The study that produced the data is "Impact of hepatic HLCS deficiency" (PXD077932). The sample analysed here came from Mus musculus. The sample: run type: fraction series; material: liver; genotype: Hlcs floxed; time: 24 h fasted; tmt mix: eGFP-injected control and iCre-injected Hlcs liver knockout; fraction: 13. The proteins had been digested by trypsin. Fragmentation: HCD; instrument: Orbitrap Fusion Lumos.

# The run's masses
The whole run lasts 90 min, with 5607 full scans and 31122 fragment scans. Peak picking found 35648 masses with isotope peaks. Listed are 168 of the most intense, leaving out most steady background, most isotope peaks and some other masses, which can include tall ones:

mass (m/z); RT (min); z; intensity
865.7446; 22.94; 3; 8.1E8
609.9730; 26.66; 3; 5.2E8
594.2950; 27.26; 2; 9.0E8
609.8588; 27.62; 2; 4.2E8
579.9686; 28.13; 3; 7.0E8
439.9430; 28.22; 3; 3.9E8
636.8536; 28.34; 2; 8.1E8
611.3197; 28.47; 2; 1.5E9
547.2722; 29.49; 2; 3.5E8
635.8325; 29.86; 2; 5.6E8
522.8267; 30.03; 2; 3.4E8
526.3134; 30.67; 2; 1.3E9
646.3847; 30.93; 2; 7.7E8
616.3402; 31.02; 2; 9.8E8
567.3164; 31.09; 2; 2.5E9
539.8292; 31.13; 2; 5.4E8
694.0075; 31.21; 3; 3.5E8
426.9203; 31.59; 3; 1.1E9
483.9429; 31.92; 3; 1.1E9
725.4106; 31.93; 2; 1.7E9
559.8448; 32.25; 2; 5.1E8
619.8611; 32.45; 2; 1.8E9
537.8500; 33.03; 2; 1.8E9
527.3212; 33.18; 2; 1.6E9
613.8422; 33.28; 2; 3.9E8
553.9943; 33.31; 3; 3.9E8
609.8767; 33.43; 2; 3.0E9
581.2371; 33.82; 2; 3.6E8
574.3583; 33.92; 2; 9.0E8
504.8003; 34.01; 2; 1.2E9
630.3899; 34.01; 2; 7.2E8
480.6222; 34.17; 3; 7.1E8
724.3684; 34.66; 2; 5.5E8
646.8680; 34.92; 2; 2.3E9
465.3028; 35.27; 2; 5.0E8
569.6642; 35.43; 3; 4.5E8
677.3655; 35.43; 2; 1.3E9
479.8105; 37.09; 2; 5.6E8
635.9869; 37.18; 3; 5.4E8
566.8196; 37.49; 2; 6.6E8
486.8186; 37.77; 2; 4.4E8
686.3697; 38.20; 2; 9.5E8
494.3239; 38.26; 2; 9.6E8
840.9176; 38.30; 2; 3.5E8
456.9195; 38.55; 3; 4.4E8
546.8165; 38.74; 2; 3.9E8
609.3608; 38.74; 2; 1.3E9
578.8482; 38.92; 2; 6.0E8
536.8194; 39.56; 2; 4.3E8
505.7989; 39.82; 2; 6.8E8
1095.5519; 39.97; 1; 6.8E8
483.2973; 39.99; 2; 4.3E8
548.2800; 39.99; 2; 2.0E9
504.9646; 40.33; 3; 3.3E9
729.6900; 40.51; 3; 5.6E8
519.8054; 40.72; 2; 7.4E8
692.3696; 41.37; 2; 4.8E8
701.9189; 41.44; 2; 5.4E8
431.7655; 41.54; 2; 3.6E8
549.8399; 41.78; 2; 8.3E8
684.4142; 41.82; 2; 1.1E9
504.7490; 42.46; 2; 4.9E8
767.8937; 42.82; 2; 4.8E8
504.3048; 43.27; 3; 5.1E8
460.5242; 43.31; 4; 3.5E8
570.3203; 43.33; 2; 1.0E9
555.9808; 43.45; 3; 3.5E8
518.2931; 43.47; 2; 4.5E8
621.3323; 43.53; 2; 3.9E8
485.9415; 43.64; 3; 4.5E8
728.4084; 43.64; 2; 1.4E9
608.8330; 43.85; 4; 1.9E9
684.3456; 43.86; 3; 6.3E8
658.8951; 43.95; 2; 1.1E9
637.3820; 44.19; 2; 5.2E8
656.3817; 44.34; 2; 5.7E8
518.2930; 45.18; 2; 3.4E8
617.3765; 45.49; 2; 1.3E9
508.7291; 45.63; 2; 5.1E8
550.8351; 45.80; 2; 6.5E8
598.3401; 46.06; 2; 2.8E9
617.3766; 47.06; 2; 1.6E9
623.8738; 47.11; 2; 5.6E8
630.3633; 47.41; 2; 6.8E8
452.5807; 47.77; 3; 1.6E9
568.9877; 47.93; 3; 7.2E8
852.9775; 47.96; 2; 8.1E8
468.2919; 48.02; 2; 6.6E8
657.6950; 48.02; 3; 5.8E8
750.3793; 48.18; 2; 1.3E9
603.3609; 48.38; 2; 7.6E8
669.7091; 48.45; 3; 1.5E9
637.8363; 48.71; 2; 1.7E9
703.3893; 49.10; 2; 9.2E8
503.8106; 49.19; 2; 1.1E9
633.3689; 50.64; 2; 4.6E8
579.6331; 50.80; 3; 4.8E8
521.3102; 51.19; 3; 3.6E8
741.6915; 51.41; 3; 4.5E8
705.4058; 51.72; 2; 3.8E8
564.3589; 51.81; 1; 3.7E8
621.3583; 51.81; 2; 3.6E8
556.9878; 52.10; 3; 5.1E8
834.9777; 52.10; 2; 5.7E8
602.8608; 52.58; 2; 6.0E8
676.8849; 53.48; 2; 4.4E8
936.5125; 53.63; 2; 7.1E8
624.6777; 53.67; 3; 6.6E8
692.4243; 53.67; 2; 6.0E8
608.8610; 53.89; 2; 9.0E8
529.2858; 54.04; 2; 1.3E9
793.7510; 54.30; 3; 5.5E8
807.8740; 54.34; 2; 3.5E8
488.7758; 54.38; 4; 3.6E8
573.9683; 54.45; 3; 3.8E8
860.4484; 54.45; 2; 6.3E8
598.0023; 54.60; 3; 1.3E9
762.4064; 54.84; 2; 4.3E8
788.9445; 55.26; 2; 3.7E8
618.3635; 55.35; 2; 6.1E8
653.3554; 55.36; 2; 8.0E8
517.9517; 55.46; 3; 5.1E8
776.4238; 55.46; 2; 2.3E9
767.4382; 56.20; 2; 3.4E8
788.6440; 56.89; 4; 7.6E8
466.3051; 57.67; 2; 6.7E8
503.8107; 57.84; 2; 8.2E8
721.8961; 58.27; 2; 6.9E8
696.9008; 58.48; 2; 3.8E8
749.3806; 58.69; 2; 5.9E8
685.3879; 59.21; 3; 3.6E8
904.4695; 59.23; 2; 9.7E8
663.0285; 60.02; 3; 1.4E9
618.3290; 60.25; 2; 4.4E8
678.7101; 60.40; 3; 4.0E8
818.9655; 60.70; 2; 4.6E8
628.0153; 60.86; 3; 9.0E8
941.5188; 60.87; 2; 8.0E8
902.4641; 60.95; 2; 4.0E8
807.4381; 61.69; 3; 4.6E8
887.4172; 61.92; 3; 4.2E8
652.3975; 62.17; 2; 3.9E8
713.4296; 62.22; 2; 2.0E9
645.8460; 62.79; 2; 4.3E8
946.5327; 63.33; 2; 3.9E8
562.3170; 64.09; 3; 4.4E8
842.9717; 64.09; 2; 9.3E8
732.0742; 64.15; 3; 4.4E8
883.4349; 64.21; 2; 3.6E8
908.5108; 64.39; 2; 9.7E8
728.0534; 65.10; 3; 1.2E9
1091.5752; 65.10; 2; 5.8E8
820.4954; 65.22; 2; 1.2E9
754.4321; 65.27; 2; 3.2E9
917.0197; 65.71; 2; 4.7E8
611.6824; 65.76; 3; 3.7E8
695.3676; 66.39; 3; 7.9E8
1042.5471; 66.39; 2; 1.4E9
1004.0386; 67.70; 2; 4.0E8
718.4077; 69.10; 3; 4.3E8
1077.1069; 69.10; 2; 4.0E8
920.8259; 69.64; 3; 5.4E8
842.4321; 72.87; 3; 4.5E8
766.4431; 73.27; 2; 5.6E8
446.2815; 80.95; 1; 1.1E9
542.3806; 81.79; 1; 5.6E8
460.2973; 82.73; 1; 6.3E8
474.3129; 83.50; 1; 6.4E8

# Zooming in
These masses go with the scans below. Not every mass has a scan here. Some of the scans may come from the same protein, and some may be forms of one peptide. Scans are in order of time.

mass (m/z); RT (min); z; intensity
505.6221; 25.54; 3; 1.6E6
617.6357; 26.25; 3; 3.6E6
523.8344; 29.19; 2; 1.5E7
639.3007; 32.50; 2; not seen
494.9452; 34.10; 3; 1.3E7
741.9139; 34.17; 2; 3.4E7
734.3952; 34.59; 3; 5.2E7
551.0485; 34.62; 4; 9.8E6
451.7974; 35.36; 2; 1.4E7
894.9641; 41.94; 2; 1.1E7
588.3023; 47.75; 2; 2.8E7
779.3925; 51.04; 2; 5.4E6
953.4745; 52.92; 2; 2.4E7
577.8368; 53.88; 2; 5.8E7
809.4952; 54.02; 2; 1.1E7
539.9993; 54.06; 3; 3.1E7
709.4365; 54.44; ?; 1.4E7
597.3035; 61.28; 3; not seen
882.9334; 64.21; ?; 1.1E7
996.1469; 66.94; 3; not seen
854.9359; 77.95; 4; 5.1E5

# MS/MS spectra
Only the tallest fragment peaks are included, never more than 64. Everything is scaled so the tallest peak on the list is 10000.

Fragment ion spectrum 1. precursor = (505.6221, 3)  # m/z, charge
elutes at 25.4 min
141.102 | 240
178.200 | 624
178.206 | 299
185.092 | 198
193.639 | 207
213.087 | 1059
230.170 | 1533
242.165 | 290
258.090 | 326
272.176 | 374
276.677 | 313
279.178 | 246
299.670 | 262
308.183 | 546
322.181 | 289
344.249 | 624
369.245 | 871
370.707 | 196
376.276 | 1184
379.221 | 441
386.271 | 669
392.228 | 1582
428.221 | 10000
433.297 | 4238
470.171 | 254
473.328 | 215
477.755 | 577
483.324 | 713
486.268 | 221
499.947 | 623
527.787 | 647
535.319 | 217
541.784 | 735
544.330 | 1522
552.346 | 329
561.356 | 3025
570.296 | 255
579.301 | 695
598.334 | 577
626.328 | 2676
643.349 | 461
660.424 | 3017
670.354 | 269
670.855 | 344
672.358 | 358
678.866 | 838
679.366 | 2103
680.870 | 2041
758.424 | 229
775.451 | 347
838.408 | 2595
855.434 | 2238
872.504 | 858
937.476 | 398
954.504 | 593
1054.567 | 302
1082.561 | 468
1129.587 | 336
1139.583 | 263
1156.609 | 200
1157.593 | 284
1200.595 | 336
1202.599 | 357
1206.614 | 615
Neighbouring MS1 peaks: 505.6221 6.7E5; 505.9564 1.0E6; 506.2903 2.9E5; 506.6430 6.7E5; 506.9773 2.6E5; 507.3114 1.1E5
Rank 1: (tmt)-RPC(cam)PDVQGK(tmt) (0.99)
Protein: a variant or close relative of Acetyl-coenzyme A synthetase, cytoplasmic (Acss2, Q9QXG4)
Fragment annotation: b5^2 = 428.221; y2 = 433.297; y3 = 561.356; y4 = 660.424; b3-NH3 = 626.328; b5-NH3 = 838.408; b5 = 855.434; whole tag = 230.170; y3-NH3 = 544.330; y1 = 376.276; internal PD = 213.087; y6 = 872.504; b7^2 = 541.784; b2 = 483.324; b1 = 386.271; parent-NH3^3 = 499.947; b6 = 954.504; b6^2 = 477.755; b7 = 1082.561; b3 = 643.349; y5-H2O^2 = 379.221; b6-NH3 = 937.476; y5 = 775.451; y8 = 1129.587; internal PC(cam) = 258.090; a7 = 1054.567; b2^2 = 242.165; b3^2 = 322.181; b8 = 1139.583; b8^2 = 570.296; internal PC(cam)PD = 470.171; y5-NH3 = 758.424; b1^2 = 193.639; internal PD-CO = 185.092; b4^2 = 370.707

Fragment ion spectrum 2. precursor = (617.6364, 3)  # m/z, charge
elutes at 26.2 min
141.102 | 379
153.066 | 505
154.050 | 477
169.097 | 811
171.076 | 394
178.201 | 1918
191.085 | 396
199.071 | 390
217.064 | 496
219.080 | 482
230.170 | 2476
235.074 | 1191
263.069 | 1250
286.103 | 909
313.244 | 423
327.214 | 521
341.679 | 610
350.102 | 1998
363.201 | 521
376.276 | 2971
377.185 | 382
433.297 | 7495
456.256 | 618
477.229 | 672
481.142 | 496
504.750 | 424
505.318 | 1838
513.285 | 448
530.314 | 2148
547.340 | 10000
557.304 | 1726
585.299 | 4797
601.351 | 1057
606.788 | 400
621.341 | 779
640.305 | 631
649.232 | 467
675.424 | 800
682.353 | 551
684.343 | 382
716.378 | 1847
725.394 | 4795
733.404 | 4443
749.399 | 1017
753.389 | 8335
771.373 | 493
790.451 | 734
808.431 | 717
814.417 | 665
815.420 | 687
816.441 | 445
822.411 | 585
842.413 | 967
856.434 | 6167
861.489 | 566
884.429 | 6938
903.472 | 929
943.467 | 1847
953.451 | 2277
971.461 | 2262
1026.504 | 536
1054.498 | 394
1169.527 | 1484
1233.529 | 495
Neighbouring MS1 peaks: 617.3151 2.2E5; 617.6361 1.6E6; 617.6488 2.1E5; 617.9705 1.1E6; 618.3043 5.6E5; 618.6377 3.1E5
Rank 1: LGREEPAMSM(ox)DANGK(tmt) (0.99)
Protein: Coatomer subunit beta' (Copb2, O55029)
Fragment annotation: y3 = 547.340; b7 = 753.389; y2 = 433.297; b8 = 884.429; a8 = 856.434; b5 = 585.299; a7 = 725.394; y5 = 733.404; y1 = 376.276; whole tag = 230.170; b9-H2O = 953.451; b9 = 971.461; y3-NH3 = 530.314; internal SM(ox)D = 350.102; y5-NH3 = 716.378; a9 = 943.467; a5 = 557.304; b11-CH4SO = 1169.527; internal M(ox)D = 263.069; internal SM(ox) = 235.074; y4-NH3 = 601.351; y7-CH4SO = 903.472; internal PA = 169.097; b9-H2O^2 = 477.229; b4 = 456.256; b6^2 = 341.679; b6 = 682.353; b3 = 327.214; internal SM(ox)-H2O = 217.064; internal MSM(ox)D = 481.142; b11 = 1233.529; internal MS = 219.080; internal PAMSM(ox)D = 649.232; y6-CH4SO = 816.441; internal MS-CO = 191.085; b10-CH4SO = 1054.498; internal PA-CO = 141.102

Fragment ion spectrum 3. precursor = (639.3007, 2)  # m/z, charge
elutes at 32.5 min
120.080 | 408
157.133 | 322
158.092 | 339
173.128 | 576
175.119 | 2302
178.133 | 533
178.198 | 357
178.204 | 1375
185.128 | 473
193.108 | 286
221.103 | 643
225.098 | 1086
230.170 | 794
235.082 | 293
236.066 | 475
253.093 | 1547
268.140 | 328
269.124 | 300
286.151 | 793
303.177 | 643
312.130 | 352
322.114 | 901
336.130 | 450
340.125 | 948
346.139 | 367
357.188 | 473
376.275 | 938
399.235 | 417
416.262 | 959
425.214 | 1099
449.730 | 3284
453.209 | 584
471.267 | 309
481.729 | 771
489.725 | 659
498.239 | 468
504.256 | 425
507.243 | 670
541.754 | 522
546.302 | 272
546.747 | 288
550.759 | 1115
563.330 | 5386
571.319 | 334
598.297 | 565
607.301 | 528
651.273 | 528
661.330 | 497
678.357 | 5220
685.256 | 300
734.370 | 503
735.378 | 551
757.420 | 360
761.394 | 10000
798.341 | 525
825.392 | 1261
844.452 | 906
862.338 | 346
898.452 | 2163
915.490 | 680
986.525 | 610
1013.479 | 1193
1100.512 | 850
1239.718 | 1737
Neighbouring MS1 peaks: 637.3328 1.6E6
Rank 1: LSDHM(ox)DFLQR (0.99)
Protein: UDP-glucuronosyltransferase 1-2 (Ugt1a2, P70691)
Fragment annotation: y6-CH4SO = 761.394; y4 = 563.330; y5 = 678.357; y7-CH4SO^2 = 449.730; y1 = 175.119; y7-CH4SO = 898.452; y6 = 825.392; y8-CH4SO = 1013.479; a4 = 425.214; y3 = 416.262; internal SDH = 340.125; internal SDH-H2O = 322.114; y9-CH4SO = 1100.512; y2-NH3 = 286.151; y7^2 = 481.729; y2 = 303.177; b4 = 453.209; a2 = 173.128; parent-CH4SO^2 = 607.301; b6-CH4SO = 651.273; b7-CH4SO = 798.341; y5-NH3 = 661.330; y3-NH3 = 399.235; imm(F) = 120.080; b7 = 862.338; y1-NH3 = 158.092; y4-NH3 = 546.302

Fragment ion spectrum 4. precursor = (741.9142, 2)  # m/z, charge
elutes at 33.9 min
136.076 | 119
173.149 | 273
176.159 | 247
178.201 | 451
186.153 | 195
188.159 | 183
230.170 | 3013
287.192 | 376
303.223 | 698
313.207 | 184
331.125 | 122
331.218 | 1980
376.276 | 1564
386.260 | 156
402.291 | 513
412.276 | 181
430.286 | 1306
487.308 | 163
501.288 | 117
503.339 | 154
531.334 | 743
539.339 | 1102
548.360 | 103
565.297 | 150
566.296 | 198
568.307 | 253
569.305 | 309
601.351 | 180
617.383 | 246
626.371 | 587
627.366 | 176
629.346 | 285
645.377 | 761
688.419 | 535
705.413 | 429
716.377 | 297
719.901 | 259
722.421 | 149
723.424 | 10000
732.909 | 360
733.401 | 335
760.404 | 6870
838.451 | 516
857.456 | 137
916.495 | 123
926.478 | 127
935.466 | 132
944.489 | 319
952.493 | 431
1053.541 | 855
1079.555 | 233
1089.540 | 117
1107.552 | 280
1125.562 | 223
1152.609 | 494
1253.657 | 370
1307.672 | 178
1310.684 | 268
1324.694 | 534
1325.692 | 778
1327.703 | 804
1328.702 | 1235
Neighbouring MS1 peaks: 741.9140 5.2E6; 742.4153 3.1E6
Rank 1: (tmt)-TVTNDPSYK(tmt) (0.99)
Protein: UDP-glucuronosyltransferase (Ugt2b34, Q8K154)
Fragment annotation: y4 = 723.424; b5 = 760.404; whole tag = 230.170; b1 = 331.218; y1 = 376.276; b2 = 430.286; y2 = 539.339; y7 = 1053.541; b4 = 645.377; b3 = 531.334; a1 = 303.223; y3 = 626.371; y5 = 838.451; a2 = 402.291; y8 = 1152.609; y6 = 952.493; y4-H2O = 705.413; parent-H2O^2 = 732.909; parent-NH3^2 = 733.401; b7 = 944.489; b8 = 1107.552; a4 = 617.383; a8 = 1079.555; b2-H2O = 412.276; b4-H2O = 627.366; a3 = 503.339; b6 = 857.456; y6-NH3 = 935.466; b7-H2O = 926.478; a7 = 916.495; internal TND = 331.125; imm(Y) = 136.076; b8-H2O = 1089.540

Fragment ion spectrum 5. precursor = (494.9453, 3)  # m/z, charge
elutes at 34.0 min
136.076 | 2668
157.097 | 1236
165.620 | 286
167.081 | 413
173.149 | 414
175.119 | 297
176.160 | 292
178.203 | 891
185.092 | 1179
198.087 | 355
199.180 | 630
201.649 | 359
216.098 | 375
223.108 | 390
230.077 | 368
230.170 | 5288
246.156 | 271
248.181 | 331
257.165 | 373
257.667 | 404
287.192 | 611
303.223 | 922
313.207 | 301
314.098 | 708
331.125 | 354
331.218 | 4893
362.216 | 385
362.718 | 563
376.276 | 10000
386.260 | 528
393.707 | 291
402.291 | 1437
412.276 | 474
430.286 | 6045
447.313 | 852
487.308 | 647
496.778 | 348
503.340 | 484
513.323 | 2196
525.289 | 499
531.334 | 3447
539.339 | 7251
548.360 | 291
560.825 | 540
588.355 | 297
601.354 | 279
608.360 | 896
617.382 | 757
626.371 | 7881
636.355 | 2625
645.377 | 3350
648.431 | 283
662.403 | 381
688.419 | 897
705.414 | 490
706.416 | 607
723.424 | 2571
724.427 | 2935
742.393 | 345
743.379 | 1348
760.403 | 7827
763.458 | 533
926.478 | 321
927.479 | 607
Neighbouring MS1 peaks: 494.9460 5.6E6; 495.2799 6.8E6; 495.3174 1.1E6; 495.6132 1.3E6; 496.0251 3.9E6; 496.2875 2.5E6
Same neutral mass as scan 4, at another charge and at about the same time. The peaks in common include scan 4's b2, b3, b4, b5, y1, y2, y3 and y4.
Rank 1: (tmt)-TVTNDPSYK(tmt) (0.99)
Protein: UDP-glucuronosyltransferase (Ugt2b34, Q8K154)
Fragment annotation: y1 = 376.276; y3 = 626.371; b5 = 760.403; y2 = 539.339; b2 = 430.286; whole tag = 230.170; b1 = 331.218; b3 = 531.334; b4 = 645.377; imm(Y) = 136.076; y4 = 723.424; b3-H2O = 513.323; a2 = 402.291; b5-NH3 = 743.379; internal PS-CO = 157.097; internal PS = 185.092; a1 = 303.223; y3-H2O = 608.360; a4 = 617.382; y4-H2O = 705.414; a3 = 503.340; b2-H2O = 412.276; internal PS-H2O = 167.081; y4^2 = 362.216; internal TN = 216.098; internal ND = 230.077; internal TN-H2O = 198.087; internal TND = 331.125; b5-H2O = 742.393; b7-H2O = 926.478

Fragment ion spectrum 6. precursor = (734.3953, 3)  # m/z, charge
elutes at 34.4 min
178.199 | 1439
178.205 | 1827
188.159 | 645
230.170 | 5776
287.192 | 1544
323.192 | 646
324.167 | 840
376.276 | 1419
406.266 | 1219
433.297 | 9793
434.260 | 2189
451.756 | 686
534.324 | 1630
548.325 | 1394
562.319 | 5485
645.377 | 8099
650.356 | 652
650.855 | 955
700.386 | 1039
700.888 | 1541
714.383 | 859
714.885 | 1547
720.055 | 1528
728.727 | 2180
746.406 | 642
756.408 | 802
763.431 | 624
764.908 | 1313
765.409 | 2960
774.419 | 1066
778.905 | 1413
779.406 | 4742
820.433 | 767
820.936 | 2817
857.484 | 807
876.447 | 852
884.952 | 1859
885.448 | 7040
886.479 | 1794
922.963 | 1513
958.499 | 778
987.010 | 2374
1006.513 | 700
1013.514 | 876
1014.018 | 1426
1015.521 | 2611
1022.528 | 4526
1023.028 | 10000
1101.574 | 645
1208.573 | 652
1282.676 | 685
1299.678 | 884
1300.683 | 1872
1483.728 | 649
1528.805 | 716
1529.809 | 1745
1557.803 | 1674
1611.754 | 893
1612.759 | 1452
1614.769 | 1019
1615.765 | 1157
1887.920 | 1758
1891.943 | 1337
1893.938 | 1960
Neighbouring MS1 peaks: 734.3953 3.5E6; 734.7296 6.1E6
Rank 1: (tmt)-GFQPSRPTAQQEPDGK(tmt) (0.99)
Protein: Coatomer subunit beta' (Copb2, O55029)
Fragment annotation: y2 = 433.297; y4 = 645.377; y6-NH3 = 885.448; whole tag = 230.170; b3 = 562.319; b2 = 434.260; parent-NH3^3 = 728.727; b14^2 = 884.952; a3 = 534.324; b1 = 287.192; y1 = 376.276; b12^2 = 778.905; y3 = 548.325; a2 = 406.266; y5 = 774.419; b10^2+i = 650.855; y7-NH3 = 1013.514; b11^2 = 714.383; y5-H2O = 756.408; y13^2 = 820.433; b6^2 = 451.756; b10-NH3 = 1282.676; b10^2 = 650.356; y4^2 = 323.192; y8 = 1101.574; b5 = 746.406

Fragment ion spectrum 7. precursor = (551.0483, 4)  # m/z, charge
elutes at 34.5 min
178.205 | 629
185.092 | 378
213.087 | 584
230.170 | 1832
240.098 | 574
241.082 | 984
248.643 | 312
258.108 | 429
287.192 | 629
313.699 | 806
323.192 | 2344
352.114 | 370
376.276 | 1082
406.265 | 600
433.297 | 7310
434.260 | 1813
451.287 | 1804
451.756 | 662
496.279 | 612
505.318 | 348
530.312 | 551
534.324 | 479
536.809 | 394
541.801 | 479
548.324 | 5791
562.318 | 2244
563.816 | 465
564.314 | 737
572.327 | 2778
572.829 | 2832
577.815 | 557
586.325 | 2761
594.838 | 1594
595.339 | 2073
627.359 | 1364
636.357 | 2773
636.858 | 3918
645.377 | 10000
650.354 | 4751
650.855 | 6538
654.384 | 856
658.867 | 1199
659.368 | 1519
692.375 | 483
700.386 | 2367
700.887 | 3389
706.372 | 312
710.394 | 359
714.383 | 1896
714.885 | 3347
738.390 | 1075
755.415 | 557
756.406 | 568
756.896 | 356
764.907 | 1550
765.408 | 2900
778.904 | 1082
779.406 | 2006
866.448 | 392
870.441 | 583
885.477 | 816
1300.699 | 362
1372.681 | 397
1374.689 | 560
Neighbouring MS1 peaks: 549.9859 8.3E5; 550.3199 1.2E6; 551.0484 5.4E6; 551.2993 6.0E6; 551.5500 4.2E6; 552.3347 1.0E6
Same neutral mass as scan 6, at another charge and at about the same time. Shared peaks include that scan's b10^2, b11^2, b12^2, y1, y2, y3, y4 and y4^2.
Rank 1: (tmt)-GFQPSRPTAQQEPDGK(tmt) (0.99)
Protein: Coatomer subunit beta' (Copb2, O55029)
Fragment annotation: y4 = 645.377; y2 = 433.297; b10^2+i = 650.855; y3 = 548.324; b10^2 = 650.354; b9^2 = 586.325; y4^2 = 323.192; b3 = 562.318; b12^2+i = 779.406; b11^2 = 714.383; whole tag = 230.170; b2 = 434.260; b4 = 659.368; y1 = 376.276; b12^2 = 778.904; b6-NH3 = 885.477; b6^2 = 451.756; b1 = 287.192; a2 = 406.265; internal PD = 213.087; internal QE-H2O = 240.098; y5-H2O = 756.406; b9-NH3^2 = 577.815; y3-H2O = 530.312; b8-H2O^2 = 541.801; a3 = 534.324; internal QE = 258.108; internal PS = 185.092

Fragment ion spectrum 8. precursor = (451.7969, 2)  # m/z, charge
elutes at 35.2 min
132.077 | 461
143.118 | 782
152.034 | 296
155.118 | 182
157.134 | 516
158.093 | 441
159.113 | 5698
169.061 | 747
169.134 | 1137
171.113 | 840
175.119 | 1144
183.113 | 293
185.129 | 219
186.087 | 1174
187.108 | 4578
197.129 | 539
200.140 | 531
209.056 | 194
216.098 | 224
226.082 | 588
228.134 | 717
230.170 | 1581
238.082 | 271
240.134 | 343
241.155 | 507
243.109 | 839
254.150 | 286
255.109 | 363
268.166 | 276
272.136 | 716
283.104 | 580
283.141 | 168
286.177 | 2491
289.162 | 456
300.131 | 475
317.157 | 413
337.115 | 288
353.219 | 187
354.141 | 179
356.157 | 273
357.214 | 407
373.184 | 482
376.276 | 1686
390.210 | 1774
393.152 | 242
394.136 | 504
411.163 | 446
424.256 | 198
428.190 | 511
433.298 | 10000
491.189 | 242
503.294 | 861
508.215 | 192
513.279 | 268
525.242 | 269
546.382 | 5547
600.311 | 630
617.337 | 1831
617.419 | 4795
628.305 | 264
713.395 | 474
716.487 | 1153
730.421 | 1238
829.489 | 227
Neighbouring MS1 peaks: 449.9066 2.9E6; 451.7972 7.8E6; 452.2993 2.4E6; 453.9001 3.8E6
Rank 1: SVVALGK(tmt) (0.95)
Protein: Enoyl-CoA hydratase domain-containing protein 3, mitochondrial (Echdc3, Q9D7J9)
Fragment annotation: y2 = 433.298; a2 = 159.113; y3 = 546.382; y4 = 617.419; b2 = 187.108; b3 = 286.177; y1 = 376.276; whole tag = 230.170; y5 = 716.487; internal VA = 171.113; internal VA-CO = 143.118; internal AL-CO = 157.134; b4 = 357.214; b3-H2O = 268.166; internal AL = 185.129

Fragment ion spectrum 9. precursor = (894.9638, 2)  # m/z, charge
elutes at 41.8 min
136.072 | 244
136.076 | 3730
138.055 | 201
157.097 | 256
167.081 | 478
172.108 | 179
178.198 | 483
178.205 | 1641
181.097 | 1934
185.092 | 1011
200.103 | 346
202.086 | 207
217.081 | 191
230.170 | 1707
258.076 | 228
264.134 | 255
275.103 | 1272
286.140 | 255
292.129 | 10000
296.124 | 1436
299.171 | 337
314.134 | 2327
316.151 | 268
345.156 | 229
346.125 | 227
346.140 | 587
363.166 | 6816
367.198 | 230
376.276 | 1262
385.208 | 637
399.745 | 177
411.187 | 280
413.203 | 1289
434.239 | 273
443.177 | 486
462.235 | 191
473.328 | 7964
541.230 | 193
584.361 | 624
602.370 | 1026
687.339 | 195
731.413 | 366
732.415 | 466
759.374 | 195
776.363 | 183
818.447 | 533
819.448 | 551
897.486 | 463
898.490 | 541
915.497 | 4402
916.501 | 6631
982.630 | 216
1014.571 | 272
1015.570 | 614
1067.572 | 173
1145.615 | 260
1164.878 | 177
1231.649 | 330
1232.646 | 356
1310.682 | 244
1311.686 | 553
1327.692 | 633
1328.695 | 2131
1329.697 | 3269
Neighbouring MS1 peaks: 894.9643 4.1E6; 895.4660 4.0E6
Rank 1: YQAVPSEVPSEEPK(tmt) (0.99)
Protein: Eukaryotic translation initiation factor 2A (Eif2a, Q8BJW6)
Fragment annotation: b2 = 292.129; y2 = 473.328; b3 = 363.166; y6 = 915.497; imm(Y) = 136.076; internal PSE = 314.134; whole tag = 230.170; internal PSE-H2O = 296.124; internal VPSE = 413.203; b2-NH3 = 275.103; y1 = 376.276; y3 = 602.370; internal PS = 185.092; y10 = 1327.692; y3-H2O = 584.361; b3-NH3 = 346.140; y5+i = 819.448; y5 = 818.447; internal PSEE = 443.177; internal PS-H2O = 167.081; y6-H2O = 897.486; y4 = 731.413; internal QA = 200.103; internal QAV = 299.171; a4 = 434.239; y7 = 1014.571; internal SEV = 316.151; internal PS-CO = 157.097; a2 = 264.134; b3-H2O = 345.156; internal SEE = 346.125; internal SE = 217.081; b4 = 462.235; internal QA-CO = 172.108

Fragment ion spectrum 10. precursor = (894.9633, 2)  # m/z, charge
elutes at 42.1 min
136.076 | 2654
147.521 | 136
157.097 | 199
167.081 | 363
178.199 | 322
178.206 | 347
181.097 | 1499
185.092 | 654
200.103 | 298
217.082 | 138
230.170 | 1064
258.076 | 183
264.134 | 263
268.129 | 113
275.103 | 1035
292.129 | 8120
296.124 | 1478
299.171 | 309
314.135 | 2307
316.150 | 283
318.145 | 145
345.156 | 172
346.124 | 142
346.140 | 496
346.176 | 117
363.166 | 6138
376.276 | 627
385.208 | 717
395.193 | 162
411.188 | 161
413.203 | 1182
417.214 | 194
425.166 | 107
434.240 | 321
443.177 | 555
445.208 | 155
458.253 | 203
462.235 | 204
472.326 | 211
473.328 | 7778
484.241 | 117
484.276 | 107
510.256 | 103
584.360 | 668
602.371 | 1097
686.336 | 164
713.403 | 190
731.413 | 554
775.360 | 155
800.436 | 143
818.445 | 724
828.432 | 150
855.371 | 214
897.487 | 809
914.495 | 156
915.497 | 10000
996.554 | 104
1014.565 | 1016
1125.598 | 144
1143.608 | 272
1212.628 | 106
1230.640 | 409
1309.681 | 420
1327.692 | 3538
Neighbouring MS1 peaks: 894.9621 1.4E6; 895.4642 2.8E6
Same precursor as scan 9 and at about the same time. Recurring here: scan 9's y1, y2, y3, y4, y5, y6, y7 and y10.
Rank 1: YQAVPSEVPSEEPK(tmt) (0.99)
Protein: Eukaryotic translation initiation factor 2A (Eif2a, Q8BJW6)
Fragment annotation: y6 = 915.497; b2 = 292.129; y2 = 473.328; b3 = 363.166; y10 = 1327.692; imm(Y) = 136.076; internal PSE = 314.135; internal PSE-H2O = 296.124; internal VPSE = 413.203; y3 = 602.371; whole tag = 230.170; b2-NH3 = 275.103; y7 = 1014.565; y6-H2O = 897.487; y5 = 818.445; y3-H2O = 584.360; internal PS = 185.092; y1 = 376.276; internal PSEE = 443.177; y4 = 731.413; b3-NH3 = 346.140; y10-H2O = 1309.681; y9 = 1230.640; internal PS-H2O = 167.081; a4 = 434.240; internal QAV = 299.171; internal QA = 200.103; internal SEV = 316.150; y8 = 1143.608; a2 = 264.134; b4 = 462.235; internal PS-CO = 157.097; y4-H2O = 713.403; b3-H2O = 345.156; b7 = 775.360; b4-NH3 = 445.208; y8-H2O = 1125.598; y5-H2O = 800.436; internal SEE = 346.124; internal SE = 217.082; y9-H2O = 1212.628; y7-H2O = 996.554; internal PSEVP = 510.256

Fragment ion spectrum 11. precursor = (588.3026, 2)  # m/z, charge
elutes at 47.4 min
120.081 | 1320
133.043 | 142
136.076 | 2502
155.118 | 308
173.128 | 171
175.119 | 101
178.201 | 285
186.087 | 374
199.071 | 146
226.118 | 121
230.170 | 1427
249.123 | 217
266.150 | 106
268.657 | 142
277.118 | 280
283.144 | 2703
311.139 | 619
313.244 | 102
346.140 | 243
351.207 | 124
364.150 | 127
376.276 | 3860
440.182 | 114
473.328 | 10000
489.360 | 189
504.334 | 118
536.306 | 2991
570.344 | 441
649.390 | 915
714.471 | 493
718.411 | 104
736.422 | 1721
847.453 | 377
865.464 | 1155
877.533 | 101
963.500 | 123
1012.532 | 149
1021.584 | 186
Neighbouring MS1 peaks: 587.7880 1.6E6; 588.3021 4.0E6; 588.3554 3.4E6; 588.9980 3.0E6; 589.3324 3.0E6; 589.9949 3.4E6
Rank 1: YFESLC(cam)K(tmt) (0.99)
Protein: UDP-glucuronosyltransferase (Ugt2b34, Q8K154)
Fragment annotation: y1 = 376.276; y2 = 536.306; a2 = 283.144; imm(Y) = 136.076; y4 = 736.422; whole tag = 230.170; imm(F) = 120.081; y5 = 865.464; y3 = 649.390; b2 = 311.139; y5-H2O = 847.453; internal FE = 277.118; internal FES-H2O = 346.140; internal FE-CO = 249.123; y6 = 1012.532; imm(C(cam)) = 133.043; internal FES = 364.150; b3 = 440.182; y4-H2O = 718.411

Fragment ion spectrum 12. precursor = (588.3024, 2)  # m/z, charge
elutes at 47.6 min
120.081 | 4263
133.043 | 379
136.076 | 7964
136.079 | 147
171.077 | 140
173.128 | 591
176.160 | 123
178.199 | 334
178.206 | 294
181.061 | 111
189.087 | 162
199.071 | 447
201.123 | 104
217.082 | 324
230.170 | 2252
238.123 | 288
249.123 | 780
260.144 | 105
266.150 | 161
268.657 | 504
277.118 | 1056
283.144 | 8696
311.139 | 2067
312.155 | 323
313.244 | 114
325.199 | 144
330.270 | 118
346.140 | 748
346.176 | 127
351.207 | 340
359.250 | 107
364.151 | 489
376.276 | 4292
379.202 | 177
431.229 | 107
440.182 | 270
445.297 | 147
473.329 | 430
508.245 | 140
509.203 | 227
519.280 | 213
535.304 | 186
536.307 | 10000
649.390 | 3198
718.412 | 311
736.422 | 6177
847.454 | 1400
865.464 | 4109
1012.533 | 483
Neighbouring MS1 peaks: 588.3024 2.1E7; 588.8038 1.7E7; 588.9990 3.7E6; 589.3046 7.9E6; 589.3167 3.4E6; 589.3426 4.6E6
Same precursor as scan 11 and at about the same time. Recurring here: scan 11's b2, b3, y1, y2, y3, y4, y5 and y6.
Rank 1: YFESLC(cam)K(tmt) (0.99)
Protein: UDP-glucuronosyltransferase (Ugt2b34, Q8K154)
Fragment annotation: y2 = 536.307; a2 = 283.144; imm(Y) = 136.076; y4 = 736.422; y1 = 376.276; imm(F) = 120.081; y5 = 865.464; y3 = 649.390; whole tag = 230.170; b2 = 311.139; y5-H2O = 847.454; internal FE = 277.118; internal FE-CO = 249.123; internal FES-H2O = 346.140; internal SL-CO = 173.128; internal FES = 364.151; y6 = 1012.533; internal ES-H2O = 199.071; imm(C(cam)) = 133.043; internal ES = 217.082; y4-H2O = 718.412; b3 = 440.182; b4-H2O = 509.203; y2-NH3 = 519.280; internal ES-CO = 189.087; y1-NH3 = 359.250; internal SL = 201.123

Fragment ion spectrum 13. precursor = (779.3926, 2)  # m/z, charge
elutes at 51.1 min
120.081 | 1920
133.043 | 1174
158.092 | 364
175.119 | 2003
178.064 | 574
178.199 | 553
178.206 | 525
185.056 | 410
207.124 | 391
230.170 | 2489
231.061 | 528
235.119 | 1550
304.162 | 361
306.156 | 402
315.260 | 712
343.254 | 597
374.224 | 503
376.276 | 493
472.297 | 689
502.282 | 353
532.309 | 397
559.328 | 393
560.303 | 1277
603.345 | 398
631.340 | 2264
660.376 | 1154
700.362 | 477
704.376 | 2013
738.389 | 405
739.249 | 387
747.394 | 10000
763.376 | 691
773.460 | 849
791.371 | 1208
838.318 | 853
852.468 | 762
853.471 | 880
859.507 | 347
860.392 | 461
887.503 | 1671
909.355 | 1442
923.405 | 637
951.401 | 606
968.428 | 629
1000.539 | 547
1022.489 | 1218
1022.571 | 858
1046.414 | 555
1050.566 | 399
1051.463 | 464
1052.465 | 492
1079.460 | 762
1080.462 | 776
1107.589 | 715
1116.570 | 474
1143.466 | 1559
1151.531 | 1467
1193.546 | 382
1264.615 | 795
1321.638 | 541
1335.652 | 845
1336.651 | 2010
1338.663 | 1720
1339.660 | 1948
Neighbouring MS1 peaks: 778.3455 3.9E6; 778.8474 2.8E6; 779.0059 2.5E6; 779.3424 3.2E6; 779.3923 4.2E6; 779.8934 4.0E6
Rank 1: (tmt)-LESTLNYGM(ox)ER (0.99)
Protein: Coatomer subunit beta' (Copb2, O55029)
Fragment annotation: parent-CH4SO^2 = 747.394; whole tag = 230.170; y1 = 175.119; b6 = 887.503; y10-CH4SO = 1151.531; y9-CH4SO = 1022.489; b4 = 660.376; a7 = 1022.571; b5 = 773.460; b8 = 1107.589; a1 = 315.260; b2 = 472.297; b1 = 343.254; b7 = 1050.566; b3 = 559.328; y1-NH3 = 158.092; y2 = 304.162; a6 = 859.507

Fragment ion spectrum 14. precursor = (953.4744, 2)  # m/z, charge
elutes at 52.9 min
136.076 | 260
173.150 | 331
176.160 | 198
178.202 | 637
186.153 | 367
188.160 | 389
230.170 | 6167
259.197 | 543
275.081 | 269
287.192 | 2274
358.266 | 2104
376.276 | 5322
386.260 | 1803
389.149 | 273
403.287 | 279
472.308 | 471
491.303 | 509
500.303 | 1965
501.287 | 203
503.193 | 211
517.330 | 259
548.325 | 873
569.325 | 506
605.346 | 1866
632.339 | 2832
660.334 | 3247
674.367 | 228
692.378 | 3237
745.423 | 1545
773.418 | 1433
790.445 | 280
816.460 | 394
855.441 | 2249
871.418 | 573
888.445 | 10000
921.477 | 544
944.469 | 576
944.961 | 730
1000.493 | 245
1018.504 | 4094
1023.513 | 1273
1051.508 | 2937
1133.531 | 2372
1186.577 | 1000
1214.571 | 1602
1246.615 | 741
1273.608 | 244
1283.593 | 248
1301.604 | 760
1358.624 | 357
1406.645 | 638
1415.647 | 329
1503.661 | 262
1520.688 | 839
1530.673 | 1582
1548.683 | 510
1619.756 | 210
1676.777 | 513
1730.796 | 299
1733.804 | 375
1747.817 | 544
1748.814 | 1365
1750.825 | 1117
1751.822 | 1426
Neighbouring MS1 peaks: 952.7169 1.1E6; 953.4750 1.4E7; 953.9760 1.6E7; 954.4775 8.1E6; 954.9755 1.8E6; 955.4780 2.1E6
Rank 1: (tmt)-GVNC(cam)IDYYSGGDK(tmt) (0.99)
Protein: Coatomer subunit beta' (Copb2, O55029)
Fragment annotation: b6 = 888.445; whole tag = 230.170; y1 = 376.276; y7 = 1018.504; b4 = 660.334; y5 = 692.378; b7 = 1051.508; a4 = 632.339; y8 = 1133.531; b1 = 287.192; y6 = 855.441; a2 = 358.266; b3 = 500.303; y4 = 605.346; b2 = 386.260; b8 = 1214.571; b12 = 1530.673; a5 = 745.423; b5 = 773.418; a7 = 1023.513; a8 = 1186.577; y3 = 548.325; y11 = 1520.688; b9 = 1301.604; y9 = 1246.615; parent-NH3^2 = 944.961; y10 = 1406.645; parent-H2O^2 = 944.469; b6-NH3 = 871.418; a1 = 259.197; y2 = 491.303; a3 = 472.308; b10 = 1358.624; b11 = 1415.647; internal C(cam)ID = 389.149; internal NC(cam) = 275.081; y11-NH3 = 1503.661; imm(Y) = 136.076; b9-H2O = 1283.593; y7-H2O = 1000.493; a9 = 1273.608; y5-H2O = 674.367; internal NC(cam)ID = 503.193; y12 = 1619.756

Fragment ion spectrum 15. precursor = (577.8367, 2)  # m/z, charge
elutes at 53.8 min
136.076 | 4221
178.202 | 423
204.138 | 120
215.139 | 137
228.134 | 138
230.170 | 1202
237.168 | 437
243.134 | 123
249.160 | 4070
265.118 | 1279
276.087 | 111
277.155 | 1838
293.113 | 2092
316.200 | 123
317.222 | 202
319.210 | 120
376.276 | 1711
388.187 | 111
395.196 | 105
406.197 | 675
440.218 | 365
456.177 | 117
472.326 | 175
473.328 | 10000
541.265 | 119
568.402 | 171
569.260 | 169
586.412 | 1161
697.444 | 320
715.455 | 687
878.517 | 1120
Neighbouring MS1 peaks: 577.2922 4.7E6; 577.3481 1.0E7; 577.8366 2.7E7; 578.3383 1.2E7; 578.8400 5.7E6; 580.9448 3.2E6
Rank 1: YIYELPK(tmt) (0.99)
Protein: UDP-glucuronosyltransferase (Ugt2b34, Q8K154)
Fragment annotation: y2 = 473.328; imm(Y) = 136.076; a2 = 249.160; internal YE = 293.113; b2 = 277.155; y1 = 376.276; internal YE-CO = 265.118; whole tag = 230.170; y3 = 586.412; y5 = 878.517; y4 = 715.455; internal IYE = 406.197; b3 = 440.218; y4-H2O = 697.444; y3-H2O = 568.402; b4 = 569.260; internal EL-CO = 215.139; internal EL = 243.134; a4 = 541.265; internal IYE-H2O = 388.187

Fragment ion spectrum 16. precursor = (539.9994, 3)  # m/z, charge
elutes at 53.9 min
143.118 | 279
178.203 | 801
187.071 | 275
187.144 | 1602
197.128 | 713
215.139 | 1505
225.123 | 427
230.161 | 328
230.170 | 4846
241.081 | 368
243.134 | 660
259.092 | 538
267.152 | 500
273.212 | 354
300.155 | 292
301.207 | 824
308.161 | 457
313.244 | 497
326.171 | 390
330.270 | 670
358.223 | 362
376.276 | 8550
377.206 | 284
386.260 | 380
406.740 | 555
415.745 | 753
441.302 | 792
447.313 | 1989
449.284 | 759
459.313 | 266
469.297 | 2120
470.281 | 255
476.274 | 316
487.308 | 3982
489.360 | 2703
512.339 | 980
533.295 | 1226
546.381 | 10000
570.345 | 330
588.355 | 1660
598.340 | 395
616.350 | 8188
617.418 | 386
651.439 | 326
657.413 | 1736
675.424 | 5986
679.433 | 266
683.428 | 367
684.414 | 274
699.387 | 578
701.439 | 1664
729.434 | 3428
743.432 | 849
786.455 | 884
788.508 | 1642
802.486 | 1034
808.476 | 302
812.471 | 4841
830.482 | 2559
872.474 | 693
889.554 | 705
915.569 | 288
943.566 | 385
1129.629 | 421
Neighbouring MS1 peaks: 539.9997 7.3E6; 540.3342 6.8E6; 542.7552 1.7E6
Rank 1: K(tmt)EELTLEGIK(tmt) (0.95)
Protein: Eukaryotic initiation factor 4A-II (Eif4a2, P10630)
Fragment annotation: y3 = 546.381; y1 = 376.276; b3 = 616.350; y4 = 675.424; whole tag = 230.170; b5-H2O = 812.471; b2 = 487.308; b4 = 729.434; y2 = 489.360; b5 = 830.482; b2-H2O = 469.297; y4-H2O = 657.413; a4 = 701.439; a3 = 588.355; y5 = 788.508; internal LT-CO = 187.144; internal LT = 215.139; a5 = 802.486; b5^2 = 415.745; internal LT-H2O = 197.128; y6 = 889.554; a1 = 330.270; internal EL = 243.134; b5-H2O^2 = 406.740; internal EE = 259.092; internal EL-H2O = 225.123; b8 = 1129.629; b3-H2O = 598.340; b6 = 943.566; internal EE-H2O = 241.081; internal LEG = 300.155; a6 = 915.569; internal EG = 187.071; a2 = 459.313; b2-NH3 = 470.281

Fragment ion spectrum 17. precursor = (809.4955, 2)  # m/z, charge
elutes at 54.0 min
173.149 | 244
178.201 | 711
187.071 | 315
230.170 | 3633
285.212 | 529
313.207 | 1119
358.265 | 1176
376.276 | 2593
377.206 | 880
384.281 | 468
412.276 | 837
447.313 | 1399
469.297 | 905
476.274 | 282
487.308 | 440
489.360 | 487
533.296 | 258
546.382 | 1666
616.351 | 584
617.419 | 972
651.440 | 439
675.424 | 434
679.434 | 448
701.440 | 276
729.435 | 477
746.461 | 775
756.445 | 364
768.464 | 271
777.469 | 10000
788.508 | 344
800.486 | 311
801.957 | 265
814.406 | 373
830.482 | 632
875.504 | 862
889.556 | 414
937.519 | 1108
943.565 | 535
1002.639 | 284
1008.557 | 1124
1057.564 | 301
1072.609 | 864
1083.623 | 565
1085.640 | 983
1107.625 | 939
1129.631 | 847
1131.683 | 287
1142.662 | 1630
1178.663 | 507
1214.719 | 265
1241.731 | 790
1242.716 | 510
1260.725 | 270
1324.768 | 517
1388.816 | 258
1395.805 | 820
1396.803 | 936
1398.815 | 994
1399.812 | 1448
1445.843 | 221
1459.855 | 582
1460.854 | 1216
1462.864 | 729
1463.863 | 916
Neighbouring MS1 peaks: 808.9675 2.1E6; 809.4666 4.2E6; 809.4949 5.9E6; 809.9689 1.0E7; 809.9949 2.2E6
The same neutral mass as scan 16, in a different charge state and at about the same time. Shared peaks include scan 16's b6, b8, y1, y2, y3, y4, y5 and y6.
Rank 1: K(tmt)EELTLEGIK(tmt) (0.85); or (tmt)-KEELTLEGIK(tmt) (0.15)
Protein: Eukaryotic initiation factor 4A-II (Eif4a2, P10630)
Fragment annotation (best match): whole tag = 230.170; y1 = 376.276; y3 = 546.382; y1-H2O = 358.265; b2-H2O = 469.297; b7 = 1072.609; b8 = 1129.631; b5 = 830.482; b3 = 616.351; b6 = 943.565; b9 = 1242.716; y2 = 489.360; b4 = 729.435; b2 = 487.308; y4 = 675.424; y6 = 889.556; y5 = 788.508; parent-H2O^2 = 800.486; y8 = 1131.683; y7 = 1002.639; a4 = 701.440; y9 = 1260.725; a9 = 1214.719

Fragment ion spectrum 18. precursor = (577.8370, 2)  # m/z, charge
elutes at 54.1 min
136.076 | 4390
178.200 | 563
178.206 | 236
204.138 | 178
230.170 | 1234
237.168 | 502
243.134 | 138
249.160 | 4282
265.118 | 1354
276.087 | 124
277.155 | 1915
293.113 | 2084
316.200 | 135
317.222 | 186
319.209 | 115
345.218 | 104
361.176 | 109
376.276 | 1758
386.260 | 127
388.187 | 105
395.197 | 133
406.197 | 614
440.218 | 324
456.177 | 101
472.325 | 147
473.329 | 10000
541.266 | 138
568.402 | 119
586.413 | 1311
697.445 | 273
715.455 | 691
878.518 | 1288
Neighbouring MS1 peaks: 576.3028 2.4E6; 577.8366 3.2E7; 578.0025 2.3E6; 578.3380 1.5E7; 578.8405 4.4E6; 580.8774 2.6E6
The same precursor as scan 15 and at about the same time. The peaks in common include that scan's b2, b3, y1, y2, y3, y4 and y5.
Rank 1: YIYELPK(tmt) (0.99)
Protein: UDP-glucuronosyltransferase (Ugt2b34, Q8K154)
Fragment annotation: y2 = 473.329; imm(Y) = 136.076; a2 = 249.160; internal YE = 293.113; b2 = 277.155; y1 = 376.276; internal YE-CO = 265.118; y3 = 586.413; y5 = 878.518; whole tag = 230.170; y4 = 715.455; internal IYE = 406.197; b3 = 440.218; y4-H2O = 697.445; internal EL = 243.134; y3-H2O = 568.402; internal IYE-H2O = 388.187

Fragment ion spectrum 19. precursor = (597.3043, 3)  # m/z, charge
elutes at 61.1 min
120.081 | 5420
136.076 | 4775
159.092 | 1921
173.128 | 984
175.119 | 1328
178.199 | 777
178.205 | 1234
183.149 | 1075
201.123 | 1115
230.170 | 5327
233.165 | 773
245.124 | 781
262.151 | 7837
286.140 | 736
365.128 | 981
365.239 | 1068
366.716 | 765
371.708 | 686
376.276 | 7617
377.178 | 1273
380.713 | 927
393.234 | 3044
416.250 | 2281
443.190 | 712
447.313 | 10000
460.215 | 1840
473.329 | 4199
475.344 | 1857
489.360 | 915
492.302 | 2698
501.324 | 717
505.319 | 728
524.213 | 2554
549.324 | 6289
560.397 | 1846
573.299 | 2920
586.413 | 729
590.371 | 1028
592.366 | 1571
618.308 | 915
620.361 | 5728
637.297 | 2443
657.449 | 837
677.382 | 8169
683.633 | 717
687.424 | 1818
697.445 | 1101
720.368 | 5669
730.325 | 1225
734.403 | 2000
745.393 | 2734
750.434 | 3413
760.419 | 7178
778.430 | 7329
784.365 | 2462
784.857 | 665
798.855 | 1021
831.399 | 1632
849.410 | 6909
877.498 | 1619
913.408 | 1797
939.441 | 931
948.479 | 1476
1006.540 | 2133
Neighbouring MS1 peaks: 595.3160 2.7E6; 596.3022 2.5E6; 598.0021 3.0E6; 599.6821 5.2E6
Rank 1: (tmt)-YVGAGTVEFIM(ox)DSR (0.99)
Protein: Methylcrotonoyl-CoA carboxylase subunit alpha, mitochondrial (Mccc1, Q99MR8)
Fragment annotation: b5 = 677.382; y2 = 262.151; b6 = 778.430; b6-H2O = 760.419; y7-CH4SO = 849.410; b3 = 549.324; b4 = 620.361; y6-CH4SO = 720.368; imm(F) = 120.081; whole tag = 230.170; imm(Y) = 136.076; a6 = 750.434; b1 = 393.234; y5-CH4SO = 573.299; b2 = 492.302; y4 = 524.213; y6 = 784.365; y5 = 637.297; b8 = 1006.540; y4-CH4SO = 460.215; y7 = 913.408; b7 = 877.498; a4 = 592.366; y8-CH4SO = 948.479; y1 = 175.119; y3 = 377.178; internal TV = 201.123; a1 = 365.239; internal TV-CO = 173.128; y2-NH3 = 245.124

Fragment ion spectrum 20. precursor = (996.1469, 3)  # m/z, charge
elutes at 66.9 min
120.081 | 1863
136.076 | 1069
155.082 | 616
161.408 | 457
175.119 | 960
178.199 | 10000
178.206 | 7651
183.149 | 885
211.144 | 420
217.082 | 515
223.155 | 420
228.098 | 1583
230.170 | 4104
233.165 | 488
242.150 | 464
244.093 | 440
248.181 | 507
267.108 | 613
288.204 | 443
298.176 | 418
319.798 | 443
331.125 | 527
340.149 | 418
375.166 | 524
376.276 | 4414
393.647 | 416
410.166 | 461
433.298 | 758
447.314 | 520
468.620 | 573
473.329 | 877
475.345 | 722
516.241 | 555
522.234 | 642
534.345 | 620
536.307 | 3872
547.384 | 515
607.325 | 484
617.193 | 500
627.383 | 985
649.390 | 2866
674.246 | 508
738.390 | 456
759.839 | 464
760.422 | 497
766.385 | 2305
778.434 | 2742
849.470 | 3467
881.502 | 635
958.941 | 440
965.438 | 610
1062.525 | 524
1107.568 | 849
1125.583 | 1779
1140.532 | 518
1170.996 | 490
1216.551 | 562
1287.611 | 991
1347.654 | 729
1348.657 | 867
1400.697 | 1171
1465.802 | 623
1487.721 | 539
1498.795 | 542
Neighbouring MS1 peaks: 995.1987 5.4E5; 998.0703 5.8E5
Rank 1: SSAAQAIHPGYGFLSENMEFAELC(cam)K(tmt) (0.99)
Protein: Methylcrotonoyl-CoA carboxylase subunit alpha, mitochondrial (Mccc1, Q99MR8)
Fragment annotation: y1 = 376.276; whole tag = 230.170; y2 = 536.307; y5 = 849.470; y3 = 649.390; y4 = 778.434; b8 = 766.385; imm(F) = 120.081; y7 = 1125.583; b3-H2O = 228.098; b14 = 1400.697; imm(Y) = 136.076; b13 = 1287.611; y7-H2O = 1107.568; internal PGYGF = 522.234; b6 = 516.241; b15 = 1487.721; internal SEN = 331.125; internal PGYG = 375.166; y4-H2O = 760.422; a8 = 738.390

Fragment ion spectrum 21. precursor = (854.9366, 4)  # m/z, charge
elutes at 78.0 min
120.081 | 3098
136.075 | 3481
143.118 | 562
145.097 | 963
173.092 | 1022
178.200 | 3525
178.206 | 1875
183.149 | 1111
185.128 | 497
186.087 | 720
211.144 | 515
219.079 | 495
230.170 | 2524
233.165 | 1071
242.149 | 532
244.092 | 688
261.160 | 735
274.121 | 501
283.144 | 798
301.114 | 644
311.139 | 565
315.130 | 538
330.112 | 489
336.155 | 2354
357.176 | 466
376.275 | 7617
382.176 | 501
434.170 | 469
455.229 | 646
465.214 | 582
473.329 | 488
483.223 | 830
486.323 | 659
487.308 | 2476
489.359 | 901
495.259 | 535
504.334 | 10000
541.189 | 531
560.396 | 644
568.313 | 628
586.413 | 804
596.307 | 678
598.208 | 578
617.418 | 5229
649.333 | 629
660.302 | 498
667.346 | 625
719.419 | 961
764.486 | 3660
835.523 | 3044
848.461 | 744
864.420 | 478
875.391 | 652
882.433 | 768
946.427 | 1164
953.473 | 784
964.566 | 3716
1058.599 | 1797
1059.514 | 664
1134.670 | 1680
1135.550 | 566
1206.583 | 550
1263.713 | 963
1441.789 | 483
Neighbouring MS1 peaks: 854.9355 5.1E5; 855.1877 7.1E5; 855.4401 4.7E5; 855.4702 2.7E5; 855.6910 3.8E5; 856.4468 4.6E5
Rank 1: TAYFLASQAM(ox)VDNLALQDGQEGIEAFIQK(tmt) (0.99)
Protein: Enoyl-CoA hydratase domain-containing protein 3, mitochondrial (Echdc3, Q9D7J9)
Fragment annotation: y2 = 504.334; y1 = 376.275; y3 = 617.418; y6 = 964.566; y4 = 764.486; imm(Y) = 136.075; imm(F) = 120.081; y5 = 835.523; whole tag = 230.170; y2-NH3 = 487.308; b3 = 336.155; y8 = 1134.670; internal FL-CO = 233.165; b2 = 173.092; y9 = 1263.713; a2 = 145.097; b4 = 483.223; internal YF-CO = 283.144; b9 = 953.473; b8 = 882.433; internal FL = 261.160; internal GQ = 186.087; internal QD = 244.092; b5 = 596.307; y2-H2O = 486.323; a4 = 455.229; internal QDG = 301.114; b6-H2O = 649.333; a5 = 568.313; b6 = 667.346; b4-H2O = 465.214; internal YF = 311.139; internal GQE = 315.130; internal AYFL = 495.259; internal LQ = 242.149; internal AYF = 382.176; internal LA = 185.128; internal AM(ox) = 219.079; b8-H2O = 864.420; internal SQAM(ox) = 434.170; internal LQD = 357.176

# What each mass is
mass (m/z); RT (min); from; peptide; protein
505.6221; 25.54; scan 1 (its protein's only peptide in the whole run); (tmt)-RPC(cam)PDVQGK(tmt); a variant or close relative of Acss2 (rests on one peptide)
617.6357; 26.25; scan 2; LGREEPAMSM(ox)DANGK(tmt); Copb2
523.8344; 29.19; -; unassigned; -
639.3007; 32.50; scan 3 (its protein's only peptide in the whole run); LSDHM(ox)DFLQR; Ugt1a2 (rests on one peptide)
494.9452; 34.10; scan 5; (tmt)-TVTNDPSYK(tmt); Ugt2b34
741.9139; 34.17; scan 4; (tmt)-TVTNDPSYK(tmt); Ugt2b34
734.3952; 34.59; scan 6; (tmt)-GFQPSRPTAQQEPDGK(tmt); Copb2
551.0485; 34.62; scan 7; (tmt)-GFQPSRPTAQQEPDGK(tmt); Copb2
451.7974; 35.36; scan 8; SVVALGK(tmt); Echdc3
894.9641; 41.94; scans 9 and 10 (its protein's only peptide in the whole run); YQAVPSEVPSEEPK(tmt); Eif2a (rests on one peptide)
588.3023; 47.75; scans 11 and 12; YFESLC(cam)K(tmt); Ugt2b34
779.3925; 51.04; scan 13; (tmt)-LESTLNYGM(ox)ER; Copb2
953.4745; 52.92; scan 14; (tmt)-GVNC(cam)IDYYSGGDK(tmt); Copb2
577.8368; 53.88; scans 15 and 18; YIYELPK(tmt); Ugt2b34
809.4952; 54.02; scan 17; K(tmt)EELTLEGIK(tmt) (site uncertain); Eif4a2
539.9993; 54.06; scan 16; K(tmt)EELTLEGIK(tmt); Eif4a2
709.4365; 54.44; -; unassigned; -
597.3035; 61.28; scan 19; (tmt)-YVGAGTVEFIM(ox)DSR; Mccc1
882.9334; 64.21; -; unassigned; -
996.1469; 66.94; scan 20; SSAAQAIHPGYGFLSENMEFAELC(cam)K(tmt); Mccc1
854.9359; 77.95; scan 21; TAYFLASQAM(ox)VDNLALQDGQEGIEAFIQK(tmt); Echdc3

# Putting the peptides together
- Scans 2, 6, 7, 13 and 14: 4 peptides of Coatomer subunit beta' (Copb2, O55029). These scans cover residues 187-199, 263-273, 299-313 and 841-856 of its 905 residues.
- Scans 4, 5, 11, 12, 15 and 18: 3 peptides of UDP-glucuronosyltransferase (Ugt2b34, Q8K154). These scans cover residues 99-105, 125-131 and 434-442 of its 532 residues.
- Scans 8 and 21: 2 peptides of Enoyl-CoA hydratase domain-containing protein 3, mitochondrial (Echdc3, Q9D7J9). These scans cover residues 246-252 and 265-293 of its 300 residues.
- Scans 19 and 20: 2 peptides of Methylcrotonoyl-CoA carboxylase subunit alpha, mitochondrial (Mccc1, Q99MR8). These scans cover residues 115-139 and 311-324 of its 717 residues.